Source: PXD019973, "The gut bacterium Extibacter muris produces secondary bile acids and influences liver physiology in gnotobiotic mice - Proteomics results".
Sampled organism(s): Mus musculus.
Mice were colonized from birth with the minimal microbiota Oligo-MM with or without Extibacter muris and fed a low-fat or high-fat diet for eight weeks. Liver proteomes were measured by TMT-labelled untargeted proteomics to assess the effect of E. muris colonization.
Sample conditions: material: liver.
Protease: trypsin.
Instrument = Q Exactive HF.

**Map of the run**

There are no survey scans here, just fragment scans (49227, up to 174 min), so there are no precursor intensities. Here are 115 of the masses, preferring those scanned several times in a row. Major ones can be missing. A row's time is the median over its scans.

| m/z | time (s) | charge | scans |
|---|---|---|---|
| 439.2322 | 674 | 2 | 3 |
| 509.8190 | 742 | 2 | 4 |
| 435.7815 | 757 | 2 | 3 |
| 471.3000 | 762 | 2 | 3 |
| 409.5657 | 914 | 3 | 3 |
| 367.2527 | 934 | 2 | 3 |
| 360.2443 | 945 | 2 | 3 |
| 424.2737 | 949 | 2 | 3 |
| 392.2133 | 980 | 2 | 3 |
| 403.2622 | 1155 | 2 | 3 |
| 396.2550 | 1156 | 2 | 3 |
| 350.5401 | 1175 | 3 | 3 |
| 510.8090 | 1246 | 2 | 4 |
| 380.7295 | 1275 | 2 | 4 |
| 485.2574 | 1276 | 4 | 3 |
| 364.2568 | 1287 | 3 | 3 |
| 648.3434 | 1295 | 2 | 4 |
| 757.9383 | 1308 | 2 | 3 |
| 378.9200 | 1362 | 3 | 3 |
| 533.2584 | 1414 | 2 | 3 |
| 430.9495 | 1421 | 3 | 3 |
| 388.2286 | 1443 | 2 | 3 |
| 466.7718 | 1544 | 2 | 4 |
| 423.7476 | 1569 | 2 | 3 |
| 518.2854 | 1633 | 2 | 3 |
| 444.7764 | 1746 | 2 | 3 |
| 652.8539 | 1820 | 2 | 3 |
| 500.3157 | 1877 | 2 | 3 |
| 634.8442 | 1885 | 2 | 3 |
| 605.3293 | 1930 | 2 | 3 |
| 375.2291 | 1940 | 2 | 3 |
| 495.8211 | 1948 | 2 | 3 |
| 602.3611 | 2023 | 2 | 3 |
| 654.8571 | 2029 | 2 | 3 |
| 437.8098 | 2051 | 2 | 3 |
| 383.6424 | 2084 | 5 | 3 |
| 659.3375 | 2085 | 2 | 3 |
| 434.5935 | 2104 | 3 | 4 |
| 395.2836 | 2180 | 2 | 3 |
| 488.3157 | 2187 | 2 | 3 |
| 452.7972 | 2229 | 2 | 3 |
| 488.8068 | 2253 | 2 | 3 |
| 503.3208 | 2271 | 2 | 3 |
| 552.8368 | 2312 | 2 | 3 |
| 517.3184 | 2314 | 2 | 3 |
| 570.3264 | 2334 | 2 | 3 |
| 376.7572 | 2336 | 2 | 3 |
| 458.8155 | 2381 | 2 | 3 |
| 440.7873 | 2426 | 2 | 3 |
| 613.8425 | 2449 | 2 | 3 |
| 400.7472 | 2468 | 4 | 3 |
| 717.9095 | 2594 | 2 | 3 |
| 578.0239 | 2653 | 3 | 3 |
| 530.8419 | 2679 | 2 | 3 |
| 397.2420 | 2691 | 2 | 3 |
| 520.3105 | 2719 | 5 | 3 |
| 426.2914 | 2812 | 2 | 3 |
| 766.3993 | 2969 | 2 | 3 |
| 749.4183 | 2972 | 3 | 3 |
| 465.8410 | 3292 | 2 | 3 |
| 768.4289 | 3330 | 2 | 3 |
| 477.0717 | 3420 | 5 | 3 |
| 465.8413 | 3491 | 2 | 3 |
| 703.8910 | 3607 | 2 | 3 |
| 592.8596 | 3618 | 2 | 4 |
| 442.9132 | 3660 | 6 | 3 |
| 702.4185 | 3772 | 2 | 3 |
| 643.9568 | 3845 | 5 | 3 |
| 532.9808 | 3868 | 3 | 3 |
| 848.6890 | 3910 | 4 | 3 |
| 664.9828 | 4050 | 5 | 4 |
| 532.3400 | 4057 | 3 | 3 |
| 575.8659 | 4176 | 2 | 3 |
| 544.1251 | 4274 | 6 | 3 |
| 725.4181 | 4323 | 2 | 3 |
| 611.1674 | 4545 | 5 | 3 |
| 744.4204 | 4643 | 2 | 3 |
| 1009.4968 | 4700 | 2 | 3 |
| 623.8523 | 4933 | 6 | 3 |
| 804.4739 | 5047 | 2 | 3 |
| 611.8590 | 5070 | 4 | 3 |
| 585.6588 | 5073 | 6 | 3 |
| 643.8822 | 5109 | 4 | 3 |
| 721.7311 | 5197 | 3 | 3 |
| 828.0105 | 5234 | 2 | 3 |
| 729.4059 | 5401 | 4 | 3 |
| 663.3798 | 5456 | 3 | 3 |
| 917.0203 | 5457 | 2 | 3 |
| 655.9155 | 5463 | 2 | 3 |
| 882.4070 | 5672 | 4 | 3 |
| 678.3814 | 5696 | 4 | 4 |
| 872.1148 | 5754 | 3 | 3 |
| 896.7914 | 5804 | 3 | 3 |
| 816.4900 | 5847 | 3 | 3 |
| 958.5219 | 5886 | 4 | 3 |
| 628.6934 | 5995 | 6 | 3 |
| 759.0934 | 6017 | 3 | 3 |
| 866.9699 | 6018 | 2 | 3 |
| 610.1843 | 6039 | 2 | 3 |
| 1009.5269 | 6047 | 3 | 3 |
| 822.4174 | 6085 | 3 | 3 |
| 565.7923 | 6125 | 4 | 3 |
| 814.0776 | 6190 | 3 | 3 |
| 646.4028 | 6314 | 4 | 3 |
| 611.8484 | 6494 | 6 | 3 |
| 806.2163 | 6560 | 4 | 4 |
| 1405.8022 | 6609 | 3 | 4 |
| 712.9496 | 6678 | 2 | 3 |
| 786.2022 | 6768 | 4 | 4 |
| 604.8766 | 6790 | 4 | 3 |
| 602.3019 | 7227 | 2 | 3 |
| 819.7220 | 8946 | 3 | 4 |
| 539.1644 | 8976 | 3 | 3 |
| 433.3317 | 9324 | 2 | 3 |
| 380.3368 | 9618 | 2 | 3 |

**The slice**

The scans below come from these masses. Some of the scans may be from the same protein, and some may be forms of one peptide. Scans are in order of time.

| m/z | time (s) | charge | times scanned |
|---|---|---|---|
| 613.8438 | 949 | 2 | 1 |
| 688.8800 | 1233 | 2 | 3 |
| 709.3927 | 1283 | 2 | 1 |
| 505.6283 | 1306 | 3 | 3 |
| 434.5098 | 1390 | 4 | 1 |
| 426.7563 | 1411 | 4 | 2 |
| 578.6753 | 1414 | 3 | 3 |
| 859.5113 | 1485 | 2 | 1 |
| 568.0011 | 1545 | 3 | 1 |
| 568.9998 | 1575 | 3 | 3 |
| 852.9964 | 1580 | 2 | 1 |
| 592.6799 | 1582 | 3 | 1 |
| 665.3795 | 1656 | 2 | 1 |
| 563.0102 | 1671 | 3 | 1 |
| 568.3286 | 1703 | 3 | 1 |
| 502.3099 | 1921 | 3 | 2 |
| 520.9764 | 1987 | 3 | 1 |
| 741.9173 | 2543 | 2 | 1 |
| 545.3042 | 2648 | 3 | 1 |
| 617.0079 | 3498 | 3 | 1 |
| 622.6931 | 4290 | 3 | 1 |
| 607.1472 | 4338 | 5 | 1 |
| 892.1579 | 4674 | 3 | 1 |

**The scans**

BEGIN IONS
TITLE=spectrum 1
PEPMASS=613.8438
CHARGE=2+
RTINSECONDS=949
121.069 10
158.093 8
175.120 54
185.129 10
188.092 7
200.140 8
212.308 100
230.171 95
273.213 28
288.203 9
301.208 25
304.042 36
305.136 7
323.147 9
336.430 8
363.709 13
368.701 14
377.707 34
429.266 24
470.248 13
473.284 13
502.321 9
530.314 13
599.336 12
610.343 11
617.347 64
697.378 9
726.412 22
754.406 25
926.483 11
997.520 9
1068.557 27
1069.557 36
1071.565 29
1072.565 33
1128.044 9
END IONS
Marked peaks: 158.093 (y1-17); 175.120 (y1); 230.171 (cleaved tag); 273.213 (a1); 288.203 (y2); 301.208 (b1); 323.147 (int. HAN); 368.701 (b5-18^2); 377.707 (b5^2); 429.266 (b2); 470.248 (b7^2); 473.284 (y4); 502.321 (a3); 530.314 (b3); 599.336 (b4-18); 610.343 (y5); 617.347 (b4); 697.378 (y6); 726.412 (a5); 754.406 (b5); 926.483 (y8)
Rank 1: [+229.1629]-AQTSHANLR [99%]
From: Ribosome-binding protein 1 (Rrbp1, Q99PL5)

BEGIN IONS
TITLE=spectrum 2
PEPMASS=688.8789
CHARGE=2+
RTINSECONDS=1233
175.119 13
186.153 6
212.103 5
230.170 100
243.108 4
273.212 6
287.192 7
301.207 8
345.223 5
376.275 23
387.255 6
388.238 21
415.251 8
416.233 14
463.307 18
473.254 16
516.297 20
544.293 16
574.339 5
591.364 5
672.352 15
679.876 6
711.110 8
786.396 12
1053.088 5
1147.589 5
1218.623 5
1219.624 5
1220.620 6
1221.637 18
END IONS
Marked peaks: 230.170 (cleaved tag); 243.108 (int. QN); 287.192 (b1); 376.275 (y1); 388.238 (a2); 416.233 (b2); 463.307 (y2); 473.254 (b3); 516.297 (a4); 544.293 (b4); 574.339 (y3-17); 591.364 (y3); 672.352 (b5); 679.876 (prec-18^2); 786.396 (b6)
Rank 1: [+229.1629]-GEGAQNQSK[+229.1629] [99%]
From: Ribosome-binding protein 1 (Rrbp1, Q99PL5)

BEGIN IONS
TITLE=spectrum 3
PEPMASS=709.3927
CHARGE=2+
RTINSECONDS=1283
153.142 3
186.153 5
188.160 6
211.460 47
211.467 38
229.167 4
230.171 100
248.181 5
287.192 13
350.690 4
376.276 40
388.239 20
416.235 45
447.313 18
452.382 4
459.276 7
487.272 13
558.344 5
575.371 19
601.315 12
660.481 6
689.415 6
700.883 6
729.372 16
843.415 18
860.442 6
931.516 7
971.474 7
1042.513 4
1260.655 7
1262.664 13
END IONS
Marked peaks: 230.171 (cleaved tag); 287.192 (b1); 376.276 (y1); 388.239 (a2); 416.235 (b2); 447.313 (y2); 459.276 (a3); 487.272 (b3); 558.344 (y3-17); 575.371 (y3); 601.315 (b4); 689.415 (y4); 700.883 (prec-17^2); 729.372 (b5); 843.415 (b6); 931.516 (y6); 971.474 (b7); 1042.513 (b8)
Rank 1: [+229.1629]-GEANQNQAK[+229.1629] [99%]
From: Ribosome-binding protein 1 (Rrbp1, Q99PL5)

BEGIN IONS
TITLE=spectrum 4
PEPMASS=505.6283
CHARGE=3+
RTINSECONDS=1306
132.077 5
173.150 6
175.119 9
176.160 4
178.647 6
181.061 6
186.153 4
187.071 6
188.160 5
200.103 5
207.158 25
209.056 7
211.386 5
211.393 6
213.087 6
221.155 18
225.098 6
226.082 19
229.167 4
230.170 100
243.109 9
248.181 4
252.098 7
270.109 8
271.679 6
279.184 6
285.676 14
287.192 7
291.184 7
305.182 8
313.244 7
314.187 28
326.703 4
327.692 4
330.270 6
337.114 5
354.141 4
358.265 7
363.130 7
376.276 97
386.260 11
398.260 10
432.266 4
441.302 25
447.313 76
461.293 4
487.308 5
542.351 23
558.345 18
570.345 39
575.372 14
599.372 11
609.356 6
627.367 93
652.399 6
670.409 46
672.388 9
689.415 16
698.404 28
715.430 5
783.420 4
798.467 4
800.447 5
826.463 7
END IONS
Marked peaks: 230.170 (cleaved tag); 330.270 (a1); 358.265 (b1); 376.276 (y1); 398.260 (b2-17); 447.313 (y2); 558.345 (y3-17); 575.372 (y3); 670.409 (a5); 672.388 (y4-17); 689.415 (y4); 698.404 (b5); 798.467 (a6); 800.447 (y5-17); 826.463 (b6)
Rank 1: [+229.1629]-KGEGPQNQAK[+229.1629] [75%]; or K[+229.1629]GEGPQNQAK[+229.1629] [10%]
The site of the modification is ambiguous.
From: Ribosome-binding protein 1 (Rrbp1, Q99PL5)

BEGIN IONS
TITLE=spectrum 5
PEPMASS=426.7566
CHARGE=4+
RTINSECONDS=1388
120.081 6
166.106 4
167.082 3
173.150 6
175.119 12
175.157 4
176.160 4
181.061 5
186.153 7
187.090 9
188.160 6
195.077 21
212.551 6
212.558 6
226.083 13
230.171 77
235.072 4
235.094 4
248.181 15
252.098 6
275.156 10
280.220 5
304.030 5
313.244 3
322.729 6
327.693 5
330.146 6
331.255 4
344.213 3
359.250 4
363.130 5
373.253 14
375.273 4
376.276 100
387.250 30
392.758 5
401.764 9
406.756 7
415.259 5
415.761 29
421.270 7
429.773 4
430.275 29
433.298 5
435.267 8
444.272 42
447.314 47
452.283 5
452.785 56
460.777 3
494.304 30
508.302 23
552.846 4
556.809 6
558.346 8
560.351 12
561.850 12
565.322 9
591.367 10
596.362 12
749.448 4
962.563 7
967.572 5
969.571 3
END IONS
Marked peaks: 230.171 (cleaved tag); 322.729 (b2^2); 359.250 (y1-17); 376.276 (y1); 387.250 (b3^2); 406.756 (b4-18^2); 415.761 (b4^2); 435.267 (b5-18^2); 444.272 (b5^2); 447.314 (y2); 508.302 (b6^2); 556.809 (b7-17^2); 558.346 (y3-17); 565.322 (b7^2)
Rank 1: [+229.1629]-K[+229.1629]GEGGQNQAK[+229.1629] [99%]
From: Ribosome-binding protein 1 (Rrbp1, Q99PL5)

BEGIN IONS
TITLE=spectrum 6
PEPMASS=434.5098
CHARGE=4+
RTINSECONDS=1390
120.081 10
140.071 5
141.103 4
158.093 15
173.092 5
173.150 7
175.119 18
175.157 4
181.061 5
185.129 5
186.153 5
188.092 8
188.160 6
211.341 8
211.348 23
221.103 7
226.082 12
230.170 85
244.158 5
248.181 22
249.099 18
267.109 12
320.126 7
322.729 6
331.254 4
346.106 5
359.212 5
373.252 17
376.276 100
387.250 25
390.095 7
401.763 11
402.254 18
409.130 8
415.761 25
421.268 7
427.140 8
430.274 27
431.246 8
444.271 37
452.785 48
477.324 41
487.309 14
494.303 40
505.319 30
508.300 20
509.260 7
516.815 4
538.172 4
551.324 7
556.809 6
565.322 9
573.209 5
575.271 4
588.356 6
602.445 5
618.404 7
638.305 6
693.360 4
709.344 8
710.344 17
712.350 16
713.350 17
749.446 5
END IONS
Marked peaks: 230.170 (cleaved tag); 322.729 (b2^2); 376.276 (y1); 387.250 (b3^2); 415.761 (b4^2); 444.271 (b5^2); 477.324 (y2); 508.300 (b6^2); 556.809 (b7-17^2); 565.322 (b7^2); 588.356 (y3-17)
Rank 1: [+229.1629]-K[+229.1629]GEGGQNQTK[+229.1629] via the M+1 peak [99%]
From: Ribosome-binding protein 1 (Rrbp1, Q99PL5)

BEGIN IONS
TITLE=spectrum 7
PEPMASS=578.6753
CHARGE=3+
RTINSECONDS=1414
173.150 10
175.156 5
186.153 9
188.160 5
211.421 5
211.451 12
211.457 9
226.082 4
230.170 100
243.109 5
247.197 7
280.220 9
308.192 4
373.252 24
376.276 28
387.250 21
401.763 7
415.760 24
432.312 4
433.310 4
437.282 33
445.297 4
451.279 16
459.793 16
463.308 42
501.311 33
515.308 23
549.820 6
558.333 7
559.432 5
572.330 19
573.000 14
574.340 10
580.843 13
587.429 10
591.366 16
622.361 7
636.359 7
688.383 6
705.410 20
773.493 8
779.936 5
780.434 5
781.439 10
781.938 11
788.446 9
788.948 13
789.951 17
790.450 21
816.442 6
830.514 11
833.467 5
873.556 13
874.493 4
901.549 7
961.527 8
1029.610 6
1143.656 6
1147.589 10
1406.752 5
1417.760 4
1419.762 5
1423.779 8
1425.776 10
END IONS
Relative to scan 2, the neutral mass is about 357.26 Da heavier. Shared peaks include that scan's y1, y2 and y3. Shifted by that mass: scan 2's b2 to 773.493 (b3 here), b3 to 830.514 (b4 here), b4 to 901.549 (b5 here), b5 to 1029.610 (b6 here), b6 to 1143.656 (b7 here).
Marked peaks: 230.170 (cleaved tag); 243.109 (int. QN); 376.276 (y1); 387.250 (b3^2); 415.760 (b4^2); 445.297 (y2-18); 451.279 (b5^2); 463.308 (y2); 515.308 (b6^2); 559.432 (a1); 572.330 (b7^2); 573.000 (prec-17^3); 574.340 (y3-17); 587.429 (b1); 591.366 (y3); 636.359 (b8^2); 688.383 (y4-17); 705.410 (y4); 773.493 (b3); 816.442 (y5-17); 830.514 (b4); 833.467 (y5); 873.556 (a5); 901.549 (b5); 961.527 (y7); 1029.610 (b6); 1143.656 (b7); 1147.589 (y9)
Rank 1: [+229.1629]-K[+229.1629]GEGAQNQSK[+229.1629] [99%]
From: Ribosome-binding protein 1 (Rrbp1, Q99PL5)

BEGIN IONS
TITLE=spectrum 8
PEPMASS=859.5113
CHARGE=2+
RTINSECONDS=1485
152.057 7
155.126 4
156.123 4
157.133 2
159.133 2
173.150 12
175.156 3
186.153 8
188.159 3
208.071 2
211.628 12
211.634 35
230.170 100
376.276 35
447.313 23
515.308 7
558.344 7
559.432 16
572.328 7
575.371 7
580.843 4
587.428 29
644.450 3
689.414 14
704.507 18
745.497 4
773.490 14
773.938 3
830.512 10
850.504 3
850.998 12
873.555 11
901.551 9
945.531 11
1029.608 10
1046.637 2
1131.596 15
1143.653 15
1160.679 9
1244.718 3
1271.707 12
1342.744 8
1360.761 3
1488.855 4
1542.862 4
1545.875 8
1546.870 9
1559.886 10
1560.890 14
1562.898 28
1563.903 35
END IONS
Marked peaks: 230.170 (cleaved tag); 376.276 (y1); 447.313 (y2); 515.308 (b6^2); 558.344 (y3-17); 559.432 (a1); 572.328 (b7^2); 575.371 (y3); 587.428 (b1); 644.450 (b2); 689.414 (y4); 745.497 (a3); 773.490 (b3); 830.512 (b4); 850.504 (prec-18^2); 850.998 (prec-17^2); 873.555 (a5); 901.551 (b5); 945.531 (y7); 1029.608 (b6); 1131.596 (y9); 1143.653 (b7); 1271.707 (b8); 1342.744 (b9)
Rank 1: [+229.1629]-K[+229.1629]GEGAQNQAK[+229.1629] [99%]
From: Ribosome-binding protein 1 (Rrbp1, Q99PL5)

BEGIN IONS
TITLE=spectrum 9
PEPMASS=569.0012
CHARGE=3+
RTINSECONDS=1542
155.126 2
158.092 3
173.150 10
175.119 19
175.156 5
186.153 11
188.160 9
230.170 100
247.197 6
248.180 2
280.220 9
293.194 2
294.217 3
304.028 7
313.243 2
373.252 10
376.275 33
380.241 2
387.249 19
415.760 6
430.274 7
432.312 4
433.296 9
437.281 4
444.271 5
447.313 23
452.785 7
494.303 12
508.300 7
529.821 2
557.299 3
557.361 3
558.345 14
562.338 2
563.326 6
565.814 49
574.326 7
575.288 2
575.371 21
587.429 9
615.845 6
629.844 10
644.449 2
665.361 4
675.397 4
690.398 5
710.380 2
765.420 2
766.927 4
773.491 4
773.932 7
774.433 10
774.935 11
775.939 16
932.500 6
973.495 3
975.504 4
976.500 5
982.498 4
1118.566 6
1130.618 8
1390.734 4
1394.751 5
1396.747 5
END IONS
Against scan 5, this peptide measures about 0.98 Da heavier. Recurring here: scan 5's b3^2, b4^2, b5^2, b6^2, y1 and y2. Moved by the same mass, divided by the ion's charge: that scan's b7^2 to 565.814.
Marked peaks: 230.170 (cleaved tag); 294.217 (b1^2); 376.275 (y1); 387.249 (b3^2); 415.760 (b4^2); 444.271 (b5^2); 447.313 (y2); 508.300 (b6^2); 557.299 (b7-17^2); 557.361 (y3-18); 558.345 (y3-17); 563.326 (prec-17^3); 565.814 (b7^2); 575.371 (y3); 587.429 (b1); 629.844 (b8^2); 644.449 (b2); 665.361 (b9^2); 690.398 (y4); 773.491 (b3); 932.500 (y7); 1118.566 (y9); 1130.618 (b7)
Rank 1: [+229.1629]-K[+229.1629]GEGGQN[+0.9840]QAK[+229.1629] [99%]
From: Ribosome-binding protein 1 (Rrbp1, Q99PL5)

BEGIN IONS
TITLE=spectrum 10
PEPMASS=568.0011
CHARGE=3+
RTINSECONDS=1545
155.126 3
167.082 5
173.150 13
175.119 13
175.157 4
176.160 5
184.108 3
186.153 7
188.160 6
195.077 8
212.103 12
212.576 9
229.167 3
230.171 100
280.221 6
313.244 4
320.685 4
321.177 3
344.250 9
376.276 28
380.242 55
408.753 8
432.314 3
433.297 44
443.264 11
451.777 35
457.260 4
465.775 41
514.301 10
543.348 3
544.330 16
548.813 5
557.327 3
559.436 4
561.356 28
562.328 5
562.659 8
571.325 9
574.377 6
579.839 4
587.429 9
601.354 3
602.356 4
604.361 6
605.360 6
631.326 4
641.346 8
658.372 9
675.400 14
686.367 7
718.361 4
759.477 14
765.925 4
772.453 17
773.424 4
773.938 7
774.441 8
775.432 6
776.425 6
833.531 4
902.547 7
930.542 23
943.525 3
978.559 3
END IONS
Marked peaks: 184.108 (int. NP-28); 212.103 (int. NP); 230.171 (cleaved tag); 376.276 (y1); 380.242 (b3^2); 408.753 (b4^2); 433.297 (y2); 457.260 (b5-17^2); 465.775 (b5^2); 514.301 (b6^2); 543.348 (y3-18); 544.330 (y3-17); 559.436 (a1); 561.356 (y3); 562.328 (prec-17^3); 562.659 (prec-17^3 iso1); 571.325 (b7^2); 587.429 (b1); 658.372 (y4-17); 675.400 (y4); 759.477 (b3); 772.453 (y5); 902.547 (a5); 930.542 (b5); 943.525 (y7)
Rank 1: [+229.1629]-K[+229.1629]GDGNPNQGK[+229.1629] [99%]
From: Ribosome-binding protein 1 (Rrbp1, Q99PL5)

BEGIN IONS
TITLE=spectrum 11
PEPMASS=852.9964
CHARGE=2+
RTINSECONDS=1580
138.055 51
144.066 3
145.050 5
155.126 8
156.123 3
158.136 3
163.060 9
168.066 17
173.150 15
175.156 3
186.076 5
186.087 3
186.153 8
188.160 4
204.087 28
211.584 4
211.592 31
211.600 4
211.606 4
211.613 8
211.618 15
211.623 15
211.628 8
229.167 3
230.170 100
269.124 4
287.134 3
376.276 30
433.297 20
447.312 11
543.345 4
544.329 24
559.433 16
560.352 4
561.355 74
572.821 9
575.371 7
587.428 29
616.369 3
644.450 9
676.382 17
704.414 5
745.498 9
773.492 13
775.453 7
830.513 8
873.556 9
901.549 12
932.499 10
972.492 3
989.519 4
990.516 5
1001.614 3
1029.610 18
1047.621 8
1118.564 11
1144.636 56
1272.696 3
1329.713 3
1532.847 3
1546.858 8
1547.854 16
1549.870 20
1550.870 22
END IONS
Marked peaks: 186.087 (int. QG); 230.170 (cleaved tag); 376.276 (y1); 433.297 (y2); 543.345 (y3-18); 544.329 (y3-17); 559.433 (a1); 561.355 (y3); 572.821 (b7^2); 587.428 (b1); 644.450 (b2); 676.382 (y4); 745.498 (a3); 773.492 (b3); 830.513 (b4); 873.556 (a5); 901.549 (b5); 932.499 (y7); 1001.614 (a6); 1029.610 (b6); 1118.564 (y9); 1144.636 (b7); 1272.696 (b8); 1329.713 (b9)
Rank 1: [+229.1629]-K[+229.1629]GEGAQN[+0.9840]QGK[+229.1629] [99%]
From: Ribosome-binding protein 1 (Rrbp1, Q99PL5)

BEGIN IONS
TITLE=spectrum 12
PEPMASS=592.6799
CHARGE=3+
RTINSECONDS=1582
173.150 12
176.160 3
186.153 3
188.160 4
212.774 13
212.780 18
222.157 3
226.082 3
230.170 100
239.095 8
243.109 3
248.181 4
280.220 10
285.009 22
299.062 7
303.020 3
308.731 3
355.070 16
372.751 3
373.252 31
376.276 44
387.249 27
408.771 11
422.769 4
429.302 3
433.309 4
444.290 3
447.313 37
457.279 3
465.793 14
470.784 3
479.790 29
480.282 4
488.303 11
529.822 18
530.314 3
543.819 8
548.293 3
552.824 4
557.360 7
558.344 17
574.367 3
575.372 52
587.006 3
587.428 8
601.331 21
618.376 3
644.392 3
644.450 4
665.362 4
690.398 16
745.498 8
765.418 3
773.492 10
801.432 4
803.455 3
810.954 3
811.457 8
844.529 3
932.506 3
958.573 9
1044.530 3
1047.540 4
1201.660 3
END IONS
Compared with scan 3, this peptide measures about 358.25 Da heavier. Shared peaks include that scan's y1, y2 and y3. Moved by the same mass: that scan's b6 to 1201.660 (b7 here).
Marked peaks: 230.170 (cleaved tag); 243.109 (int. NQ); 376.276 (y1); 387.249 (b3^2); 422.769 (b4^2); 429.302 (y2-18); 447.313 (y2); 470.784 (b5-18^2); 479.790 (b5^2); 543.819 (b6^2); 557.360 (y3-18); 558.344 (y3-17); 575.372 (y3); 587.006 (prec-17^3); 587.428 (b1); 601.331 (b7^2); 644.450 (b2); 665.362 (b8^2); 690.398 (y4); 745.498 (a3); 773.492 (b3); 801.432 (y5-17); 844.529 (b4); 932.506 (y6); 958.573 (b5); 1201.660 (b7)
Rank 1: [+229.1629]-K[+229.1629]GEANQN[+0.9840]QAK[+229.1629] [99%]
From: Ribosome-binding protein 1 (Rrbp1, Q99PL5)

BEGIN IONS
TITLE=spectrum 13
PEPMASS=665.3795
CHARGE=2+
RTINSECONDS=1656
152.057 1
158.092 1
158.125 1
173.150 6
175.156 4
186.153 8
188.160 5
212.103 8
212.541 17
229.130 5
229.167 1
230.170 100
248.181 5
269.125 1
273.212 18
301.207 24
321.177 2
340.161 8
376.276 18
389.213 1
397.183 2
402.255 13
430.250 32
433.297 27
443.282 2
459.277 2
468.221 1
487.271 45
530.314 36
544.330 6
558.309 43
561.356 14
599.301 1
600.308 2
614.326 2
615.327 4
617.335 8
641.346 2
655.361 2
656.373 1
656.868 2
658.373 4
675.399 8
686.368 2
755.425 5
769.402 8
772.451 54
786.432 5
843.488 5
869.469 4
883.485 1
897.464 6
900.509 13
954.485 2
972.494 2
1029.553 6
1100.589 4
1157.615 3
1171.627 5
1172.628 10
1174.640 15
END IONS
Marked peaks: 212.103 (int. PN); 230.170 (cleaved tag); 273.212 (a1); 301.207 (b1); 340.161 (int. PNQ); 376.276 (y1); 397.183 (int. PNQG); 402.255 (a2); 430.250 (b2); 433.297 (y2); 459.277 (a3); 487.271 (b3); 530.314 (a4); 544.330 (y3-17); 558.309 (b4); 561.356 (y3); 655.361 (b5); 656.373 (prec-18^2); 656.868 (prec-17^2); 658.373 (y4-17); 675.399 (y4); 755.425 (y5-17); 769.402 (b6); 772.451 (y5); 843.488 (y6); 869.469 (a7); 883.485 (y7-17); 897.464 (b7); 900.509 (y7); 954.485 (b8); 1029.553 (y8)
Rank 1: [+229.1629]-AEGAPNQGK[+229.1629] [99%]
From: Ribosome-binding protein 1 (Rrbp1, Q99PL5)

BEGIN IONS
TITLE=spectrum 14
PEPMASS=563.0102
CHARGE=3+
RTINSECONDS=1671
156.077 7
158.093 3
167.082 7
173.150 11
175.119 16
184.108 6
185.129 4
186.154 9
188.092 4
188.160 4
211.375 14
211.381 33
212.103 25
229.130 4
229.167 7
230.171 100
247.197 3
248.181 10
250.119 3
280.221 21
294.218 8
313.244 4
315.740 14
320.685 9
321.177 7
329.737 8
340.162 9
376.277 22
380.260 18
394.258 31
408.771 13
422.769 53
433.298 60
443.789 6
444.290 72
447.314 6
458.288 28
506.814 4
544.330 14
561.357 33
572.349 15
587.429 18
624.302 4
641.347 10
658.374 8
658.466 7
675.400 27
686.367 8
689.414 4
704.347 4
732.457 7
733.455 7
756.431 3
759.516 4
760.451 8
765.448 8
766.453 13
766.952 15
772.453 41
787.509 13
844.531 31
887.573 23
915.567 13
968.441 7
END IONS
Compared with scan 13, the neutral mass is about 357.26 Da heavier. Recurring here: scan 13's y1, y2, y3, y4 and y5. Moved by the same mass: that scan's b1 to 658.466 (b2 here), b2 to 787.509 (b3 here), b3 to 844.531 (b4 here), b4 to 915.567 (b5 here).
Marked peaks: 184.108 (int. PN-28); 212.103 (int. PN); 230.171 (cleaved tag); 294.218 (b1^2); 329.737 (b2^2); 340.162 (int. PNQ); 376.277 (y1); 394.258 (b3^2); 422.769 (b4^2); 433.298 (y2); 458.288 (b5^2); 506.814 (b6^2); 544.330 (y3-17); 561.357 (y3); 587.429 (b1); 658.374 (y4-17); 658.466 (b2); 675.400 (y4); 759.516 (a3); 772.453 (y5); 787.509 (b3); 844.531 (b4); 887.573 (a5); 915.567 (b5)
Rank 1: [+229.1629]-K[+229.1629]AEGAPNQGK[+229.1629] [99%]
From: Ribosome-binding protein 1 (Rrbp1, Q99PL5)

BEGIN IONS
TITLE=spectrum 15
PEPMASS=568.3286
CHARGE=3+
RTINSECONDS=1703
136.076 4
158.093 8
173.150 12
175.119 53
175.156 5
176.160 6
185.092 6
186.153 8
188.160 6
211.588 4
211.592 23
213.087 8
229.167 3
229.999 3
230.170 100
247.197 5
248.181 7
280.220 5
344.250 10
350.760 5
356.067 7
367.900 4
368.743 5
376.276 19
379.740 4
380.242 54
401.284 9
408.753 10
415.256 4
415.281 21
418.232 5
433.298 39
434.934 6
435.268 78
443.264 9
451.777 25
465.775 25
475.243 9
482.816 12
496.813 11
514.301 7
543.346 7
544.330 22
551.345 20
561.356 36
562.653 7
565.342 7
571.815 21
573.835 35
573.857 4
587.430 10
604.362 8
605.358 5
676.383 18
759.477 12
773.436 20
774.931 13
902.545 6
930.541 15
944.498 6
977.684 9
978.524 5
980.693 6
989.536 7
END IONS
Against scan 10, this peptide measures about 0.98 Da heavier. The peaks in common include that scan's b3^2, b4^2, b5, b5^2, b6^2, y1, y2 and y3. Shifted by that mass, divided by the ion's charge: scan 10's b7^2 to 571.815, y4 to 676.383, y5 to 773.436, y7 to 944.498.
Marked peaks: 230.170 (cleaved tag); 376.276 (y1); 380.242 (b3^2); 408.753 (b4^2); 433.298 (y2); 465.775 (b5^2); 514.301 (b6^2); 543.346 (y3-18); 544.330 (y3-17); 561.356 (y3); 562.653 (prec-17^3); 571.815 (b7^2); 587.430 (b1); 676.383 (y4); 759.477 (b3); 773.436 (y5); 902.545 (a5); 930.541 (b5); 944.498 (y7)
Rank 1: [+229.1629]-K[+229.1629]GDGNPN[+0.9840]QGK[+229.1629] [99%]
From: Ribosome-binding protein 1 (Rrbp1, Q99PL5)

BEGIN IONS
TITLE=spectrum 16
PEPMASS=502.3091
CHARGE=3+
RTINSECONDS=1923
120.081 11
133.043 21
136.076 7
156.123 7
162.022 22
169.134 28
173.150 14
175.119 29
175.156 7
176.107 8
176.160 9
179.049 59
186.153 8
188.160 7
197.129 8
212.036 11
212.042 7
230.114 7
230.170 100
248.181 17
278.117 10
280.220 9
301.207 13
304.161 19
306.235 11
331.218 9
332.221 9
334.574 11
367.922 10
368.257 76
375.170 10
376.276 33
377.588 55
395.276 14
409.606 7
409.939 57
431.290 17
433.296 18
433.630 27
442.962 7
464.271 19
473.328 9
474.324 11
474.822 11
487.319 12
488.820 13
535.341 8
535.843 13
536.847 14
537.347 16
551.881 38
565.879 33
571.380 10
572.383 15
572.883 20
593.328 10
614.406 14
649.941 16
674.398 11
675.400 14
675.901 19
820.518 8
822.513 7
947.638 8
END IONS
Marked peaks: 133.043 (immonium C(cam)); 179.049 (y1); 230.170 (cleaved tag); 278.117 (y2); 375.170 (y3); 565.879 (b4^2); 614.406 (b5^2)
Rank 1: [+229.1629]-K[+229.1629]K[+229.1629]GEPVC[+57.0215] [90%]
From: a variant or close relative of Ribosome-binding protein 1 (Rrbp1, Q99PL5)

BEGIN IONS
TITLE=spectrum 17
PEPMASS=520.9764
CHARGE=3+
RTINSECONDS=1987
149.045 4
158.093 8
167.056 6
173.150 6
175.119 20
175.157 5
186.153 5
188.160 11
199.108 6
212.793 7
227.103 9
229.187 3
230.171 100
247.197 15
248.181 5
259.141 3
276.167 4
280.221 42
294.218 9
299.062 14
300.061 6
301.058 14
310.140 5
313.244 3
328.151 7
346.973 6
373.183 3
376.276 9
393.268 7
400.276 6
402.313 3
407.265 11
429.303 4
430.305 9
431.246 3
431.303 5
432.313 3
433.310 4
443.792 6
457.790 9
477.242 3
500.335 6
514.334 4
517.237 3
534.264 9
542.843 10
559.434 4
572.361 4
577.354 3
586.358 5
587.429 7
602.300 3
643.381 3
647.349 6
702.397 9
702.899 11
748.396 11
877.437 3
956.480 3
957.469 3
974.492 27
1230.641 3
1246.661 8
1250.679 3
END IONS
Marked peaks: 158.093 (y1-17); 175.119 (y1); 230.171 (cleaved tag); 259.141 (y2-17); 276.167 (y2); 294.218 (b1^2); 310.140 (int. PET-18); 328.151 (int. PET); 373.183 (y3-17); 407.265 (b3^2); 457.790 (b4^2); 477.242 (y4); 514.334 (b5^2); 517.237 (y5-17); 534.264 (y5); 542.843 (b6^2); 559.434 (a1); 577.354 (b7-18^2); 586.358 (b7^2); 587.429 (b1); 643.381 (b8^2); 647.349 (y6); 748.396 (y7); 877.437 (y8); 956.480 (y9-18); 957.469 (y9-17); 974.492 (y9)
Rank 1: [+229.1629]-K[+229.1629]PETLGSNTR [99%]
From: UDP-glucuronosyltransferase (Ugt2b34, Q8K154)

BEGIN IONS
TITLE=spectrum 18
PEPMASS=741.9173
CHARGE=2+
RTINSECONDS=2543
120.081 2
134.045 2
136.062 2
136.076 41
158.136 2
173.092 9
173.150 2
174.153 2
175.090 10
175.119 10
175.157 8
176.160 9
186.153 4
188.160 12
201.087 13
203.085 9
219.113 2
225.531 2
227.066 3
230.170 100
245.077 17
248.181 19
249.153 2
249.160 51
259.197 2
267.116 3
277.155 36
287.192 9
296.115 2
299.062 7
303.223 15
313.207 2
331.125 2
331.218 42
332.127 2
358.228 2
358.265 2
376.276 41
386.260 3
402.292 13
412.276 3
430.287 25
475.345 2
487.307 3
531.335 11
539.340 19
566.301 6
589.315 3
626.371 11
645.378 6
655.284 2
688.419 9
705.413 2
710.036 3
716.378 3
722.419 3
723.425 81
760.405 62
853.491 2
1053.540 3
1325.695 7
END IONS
Marked peaks: 136.076 (immonium Y); 230.170 (cleaved tag); 303.223 (a1); 331.125 (int. TND); 331.218 (b1); 358.265 (y1-18); 376.276 (y1); 402.292 (a2); 412.276 (b2-18); 430.287 (b2); 531.335 (b3); 539.340 (y2); 626.371 (y3); 645.378 (b4); 705.413 (y4-18); 723.425 (y4); 760.405 (b5); 1053.540 (y7)
Rank 1: [+229.1629]-TVTNDPSYK[+229.1629] [99%]
From: UDP-glucuronosyltransferase (Ugt2b34, Q8K154)

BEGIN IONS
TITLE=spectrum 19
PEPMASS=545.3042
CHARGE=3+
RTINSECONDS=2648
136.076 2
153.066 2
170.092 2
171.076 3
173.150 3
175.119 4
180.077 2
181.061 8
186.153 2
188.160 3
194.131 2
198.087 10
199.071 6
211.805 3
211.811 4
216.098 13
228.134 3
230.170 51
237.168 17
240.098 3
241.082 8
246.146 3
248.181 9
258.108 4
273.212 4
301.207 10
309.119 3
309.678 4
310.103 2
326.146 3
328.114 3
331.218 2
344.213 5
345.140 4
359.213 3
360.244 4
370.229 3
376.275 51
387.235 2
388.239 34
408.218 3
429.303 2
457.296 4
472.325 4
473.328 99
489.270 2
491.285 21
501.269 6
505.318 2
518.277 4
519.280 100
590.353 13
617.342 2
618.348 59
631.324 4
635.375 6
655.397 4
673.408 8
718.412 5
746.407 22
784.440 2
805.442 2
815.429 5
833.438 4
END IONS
Marked peaks: 198.087 (int. QS-18); 216.098 (int. QS); 228.134 (int. VQ); 230.170 (cleaved tag); 237.168 (y2^2); 240.098 (int. QE-18); 258.108 (int. QE); 273.212 (a1); 301.207 (b1); 345.140 (int. SQE); 360.244 (a2); 370.229 (b2-18); 376.275 (y1); 388.239 (b2); 473.328 (y2); 491.285 (a3); 501.269 (b3-18); 519.280 (b3); 590.353 (a4); 618.348 (b4); 655.397 (y4-18); 673.408 (y4); 718.412 (a5); 746.407 (b5); 784.440 (y5-17); 805.442 (a6); 815.429 (b6-18); 833.438 (b6)
Rank 1: [+229.1629]-ASMVQSQEAPK[+229.1629] [99%]
From: Ribosome-binding protein 1 (Rrbp1, Q99PL5)

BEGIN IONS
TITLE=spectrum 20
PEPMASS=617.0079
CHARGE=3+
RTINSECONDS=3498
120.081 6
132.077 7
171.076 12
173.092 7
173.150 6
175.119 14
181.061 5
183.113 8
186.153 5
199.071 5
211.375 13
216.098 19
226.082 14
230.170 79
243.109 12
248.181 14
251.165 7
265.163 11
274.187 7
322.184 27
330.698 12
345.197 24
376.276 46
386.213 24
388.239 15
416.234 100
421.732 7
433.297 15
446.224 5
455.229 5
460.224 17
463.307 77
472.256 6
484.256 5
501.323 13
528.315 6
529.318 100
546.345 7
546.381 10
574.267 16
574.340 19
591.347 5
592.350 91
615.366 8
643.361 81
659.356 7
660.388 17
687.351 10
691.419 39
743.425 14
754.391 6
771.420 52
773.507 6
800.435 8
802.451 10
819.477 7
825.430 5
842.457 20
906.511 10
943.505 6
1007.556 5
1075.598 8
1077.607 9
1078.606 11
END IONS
Marked peaks: 173.092 (int. AT); 216.098 (int. SQ); 230.170 (cleaved tag); 243.109 (int. NQ); 345.197 (b1); 376.276 (y1); 388.239 (a2); 416.234 (b2); 463.307 (y2); 501.323 (a3); 529.318 (b3); 574.340 (y3-18); 592.350 (y3); 615.366 (a4); 643.361 (b4); 691.419 (y4); 743.425 (a5); 754.391 (b5-17); 771.420 (b5); 802.451 (y5-17); 819.477 (y5); 825.430 (b6-17); 842.457 (b6); 906.511 (y6); 943.505 (b7); 1007.556 (y7)
Rank 1: [+229.1629]-DALNQATSQVESK[+229.1629] [99%]
From: Ribosome-binding protein 1 (Rrbp1, Q99PL5)

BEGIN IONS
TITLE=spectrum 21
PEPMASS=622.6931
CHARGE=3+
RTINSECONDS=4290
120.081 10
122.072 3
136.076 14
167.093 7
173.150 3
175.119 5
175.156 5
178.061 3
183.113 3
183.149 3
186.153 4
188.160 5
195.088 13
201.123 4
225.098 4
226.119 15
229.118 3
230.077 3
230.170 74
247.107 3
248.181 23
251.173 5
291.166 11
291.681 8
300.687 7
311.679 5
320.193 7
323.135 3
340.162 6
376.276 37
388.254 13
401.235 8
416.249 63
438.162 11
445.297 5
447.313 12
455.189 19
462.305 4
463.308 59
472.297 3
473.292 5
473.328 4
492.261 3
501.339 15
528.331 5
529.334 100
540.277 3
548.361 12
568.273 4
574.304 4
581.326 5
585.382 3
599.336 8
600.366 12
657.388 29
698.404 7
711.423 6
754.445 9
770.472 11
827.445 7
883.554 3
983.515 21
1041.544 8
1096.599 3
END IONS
Marked peaks: 167.093 (int. GH-28); 195.088 (int. GH); 201.123 (int. DL-28); 225.098 (int. HS); 226.119 (int. PQ); 229.118 (int. DL); 230.077 (int. ND); 230.170 (cleaved tag); 291.681 (y3-18^2); 300.687 (y3^2); 320.193 (y4-18^2); 340.162 (int. PQN); 376.276 (y1); 388.254 (a1); 416.249 (b1); 445.297 (y2-18); 455.189 (int. PQND); 463.308 (y2); 501.339 (a2); 529.334 (b2); 568.273 (int. PQNDL); 600.366 (y3); 657.388 (y4); 754.445 (b4); 770.472 (y5); 883.554 (y6); 983.515 (b6); 1096.599 (b7)
Rank 1: [+229.1629]-WIPQNDLLGHSK[+229.1629] [99%]
From: UDP-glucuronosyltransferase (Ugt2b34, Q8K154)
Further peaks fit a co-eluting peptide: [+229.1629]-GNPTVEVDLYTAK[+229.1629], 3+, precursor 622.35. Ions: 401.235 (b2); 447.313 (y2); 548.361 (y3); 599.336 (b4); 698.404 (b5); 711.423 (y4); 827.445 (b6); 1041.544 (b8)

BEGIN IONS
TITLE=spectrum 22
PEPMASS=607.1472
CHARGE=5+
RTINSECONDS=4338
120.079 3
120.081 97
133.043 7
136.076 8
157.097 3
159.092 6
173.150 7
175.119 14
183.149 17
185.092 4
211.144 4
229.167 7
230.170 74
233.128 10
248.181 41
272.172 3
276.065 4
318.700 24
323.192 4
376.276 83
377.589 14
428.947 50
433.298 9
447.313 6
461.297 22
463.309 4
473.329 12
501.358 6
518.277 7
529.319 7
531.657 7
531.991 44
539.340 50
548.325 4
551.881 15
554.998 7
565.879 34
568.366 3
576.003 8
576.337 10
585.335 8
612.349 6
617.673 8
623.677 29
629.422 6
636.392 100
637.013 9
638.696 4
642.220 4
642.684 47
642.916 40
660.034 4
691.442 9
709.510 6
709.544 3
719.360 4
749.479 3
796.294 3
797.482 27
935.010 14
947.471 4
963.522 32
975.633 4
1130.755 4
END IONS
Marked peaks: 120.081 (immonium F); 133.043 (immonium C(cam)); 136.076 (immonium Y); 183.149 (int. PL-28); 211.144 (int. PL); 230.170 (cleaved tag); 276.065 (int. DC[+57.0215]); 318.700 (y3^2); 376.276 (y1); 377.589 (b4^3); 428.947 (b6^3); 461.297 (b7^3); 501.358 (b3^2); 531.991 (b9^3); 539.340 (y2); 565.879 (b4^2); 585.335 (b10^3); 623.677 (b11^3); 636.392 (y3); 642.220 (int. PPDC[+57.0215]DG); 642.684 (b12^3); 642.916 (b6^2); 691.442 (b7^2); 749.479 (y4); 797.482 (b9^2); 935.010 (b11^2); 963.522 (b12^2); 1130.755 (b4)
Rank 1: [+229.1629]-K[+229.1629]K[+229.1629]GEPGPPDC[+57.0215]DGPLFLPYK[+229.1629] [99%]
From: Ribosome-binding protein 1 (Rrbp1, Q99PL5)

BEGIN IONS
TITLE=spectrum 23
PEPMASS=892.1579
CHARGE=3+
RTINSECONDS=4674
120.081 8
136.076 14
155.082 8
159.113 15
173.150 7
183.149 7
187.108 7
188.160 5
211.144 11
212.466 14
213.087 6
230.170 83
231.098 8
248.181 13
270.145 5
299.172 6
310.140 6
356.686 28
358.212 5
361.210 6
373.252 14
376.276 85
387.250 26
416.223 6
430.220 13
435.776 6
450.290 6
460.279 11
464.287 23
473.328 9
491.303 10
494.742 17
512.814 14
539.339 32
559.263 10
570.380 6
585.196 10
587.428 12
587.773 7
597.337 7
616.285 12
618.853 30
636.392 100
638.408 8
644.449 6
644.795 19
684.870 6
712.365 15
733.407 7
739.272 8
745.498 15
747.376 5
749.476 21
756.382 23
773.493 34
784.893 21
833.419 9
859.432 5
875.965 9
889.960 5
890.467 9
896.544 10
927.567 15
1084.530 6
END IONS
Relative to scan 22, the neutral mass is about 357.25 Da lighter. The peaks in common include scan 22's y1, y2, y3 and y4. Moved by the same mass, divided by the ion's charge: scan 22's b4 to 773.493 (b3 here), b4^2 to 387.250 (b3^2 here), b6^2 to 464.287 (b5^2 here), b7^2 to 512.814 (b6^2 here), b9^2 to 618.853 (b8^2 here).
Marked peaks: 120.081 (immonium F); 136.076 (immonium Y); 155.082 (int. PG); 183.149 (int. PL-28); 211.144 (int. PL); 213.087 (int. PD); 230.170 (cleaved tag); 310.140 (int. PPD); 358.212 (int. PLF); 376.276 (y1); 387.250 (b3^2); 435.776 (b4^2); 464.287 (b5^2); 512.814 (b6^2); 539.339 (y2); 585.196 (int. PPDC[+57.0215]D); 587.428 (b1); 618.853 (b8^2); 636.392 (y3); 644.449 (b2); 745.498 (a3); 747.376 (b10-18^2); 749.476 (y4); 756.382 (b10^2); 773.493 (b3); 784.893 (b11^2); 833.419 (b12^2); 889.960 (b13^2); 890.467 (b13^2 iso1); 896.544 (y5); 927.567 (b5)
Rank 1: [+229.1629]-K[+229.1629]GEPGPPDC[+57.0215]DGPLFLPYK[+229.1629] [99%]
From: Ribosome-binding protein 1 (Rrbp1, Q99PL5)

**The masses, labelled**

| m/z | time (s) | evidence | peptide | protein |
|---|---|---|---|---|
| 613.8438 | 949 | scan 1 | [+229.1629]-AQTSHANLR | Rrbp1 |
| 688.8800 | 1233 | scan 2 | [+229.1629]-GEGAQNQSK[+229.1629] | Rrbp1 |
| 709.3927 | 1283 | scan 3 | [+229.1629]-GEANQNQAK[+229.1629] | Rrbp1 |
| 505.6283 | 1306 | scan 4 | [+229.1629]-KGEGPQNQAK[+229.1629] (site uncertain) | Rrbp1 |
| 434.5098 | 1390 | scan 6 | [+229.1629]-K[+229.1629]GEGGQNQTK[+229.1629] via the M+1 peak | Rrbp1 |
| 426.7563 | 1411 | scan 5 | [+229.1629]-K[+229.1629]GEGGQNQAK[+229.1629] | Rrbp1 |
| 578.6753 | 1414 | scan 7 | [+229.1629]-K[+229.1629]GEGAQNQSK[+229.1629] | Rrbp1 |
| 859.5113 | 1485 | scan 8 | [+229.1629]-K[+229.1629]GEGAQNQAK[+229.1629] | Rrbp1 |
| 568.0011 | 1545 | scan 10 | [+229.1629]-K[+229.1629]GDGNPNQGK[+229.1629] | Rrbp1 |
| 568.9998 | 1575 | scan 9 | [+229.1629]-K[+229.1629]GEGGQN[+0.9840]QAK[+229.1629] | Rrbp1 |
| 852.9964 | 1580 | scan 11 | [+229.1629]-K[+229.1629]GEGAQN[+0.9840]QGK[+229.1629] | Rrbp1 |
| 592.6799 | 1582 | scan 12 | [+229.1629]-K[+229.1629]GEANQN[+0.9840]QAK[+229.1629] | Rrbp1 |
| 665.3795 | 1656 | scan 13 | [+229.1629]-AEGAPNQGK[+229.1629] | Rrbp1 |
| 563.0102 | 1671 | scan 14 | [+229.1629]-K[+229.1629]AEGAPNQGK[+229.1629] | Rrbp1 |
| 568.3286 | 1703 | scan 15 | [+229.1629]-K[+229.1629]GDGNPN[+0.9840]QGK[+229.1629] | Rrbp1 |
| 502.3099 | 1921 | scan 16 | [+229.1629]-K[+229.1629]K[+229.1629]GEPVC[+57.0215] | a variant or close relative of Rrbp1 |
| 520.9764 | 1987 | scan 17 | [+229.1629]-K[+229.1629]PETLGSNTR | Ugt2b34 |
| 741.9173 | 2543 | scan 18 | [+229.1629]-TVTNDPSYK[+229.1629] | Ugt2b34 |
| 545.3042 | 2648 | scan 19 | [+229.1629]-ASMVQSQEAPK[+229.1629] | Rrbp1 |
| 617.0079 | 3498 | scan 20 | [+229.1629]-DALNQATSQVESK[+229.1629] | Rrbp1 |
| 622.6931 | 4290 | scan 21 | [+229.1629]-WIPQNDLLGHSK[+229.1629] | Ugt2b34 |
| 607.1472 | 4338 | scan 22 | [+229.1629]-K[+229.1629]K[+229.1629]GEPGPPDC[+57.0215]DGPLFLPYK[+229.1629] | Rrbp1 |
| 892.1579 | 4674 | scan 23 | [+229.1629]-K[+229.1629]GEPGPPDC[+57.0215]DGPLFLPYK[+229.1629] | Rrbp1 |

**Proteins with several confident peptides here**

- Scans 1, 2, 3, 4, 5, 6, 7, 8, 9, 10, 11, 12, 13, 14, 15, 16, 19, 20, 22 and 23: 18 peptides of Ribosome-binding protein 1 (Rrbp1, Q99PL5) or of its close relatives.
- Scans 17, 18 and 21: 3 peptides of UDP-glucuronosyltransferase (Ugt2b34, Q8K154). These scans cover residues 346-355, 359-370 and 434-442 of its 532 residues.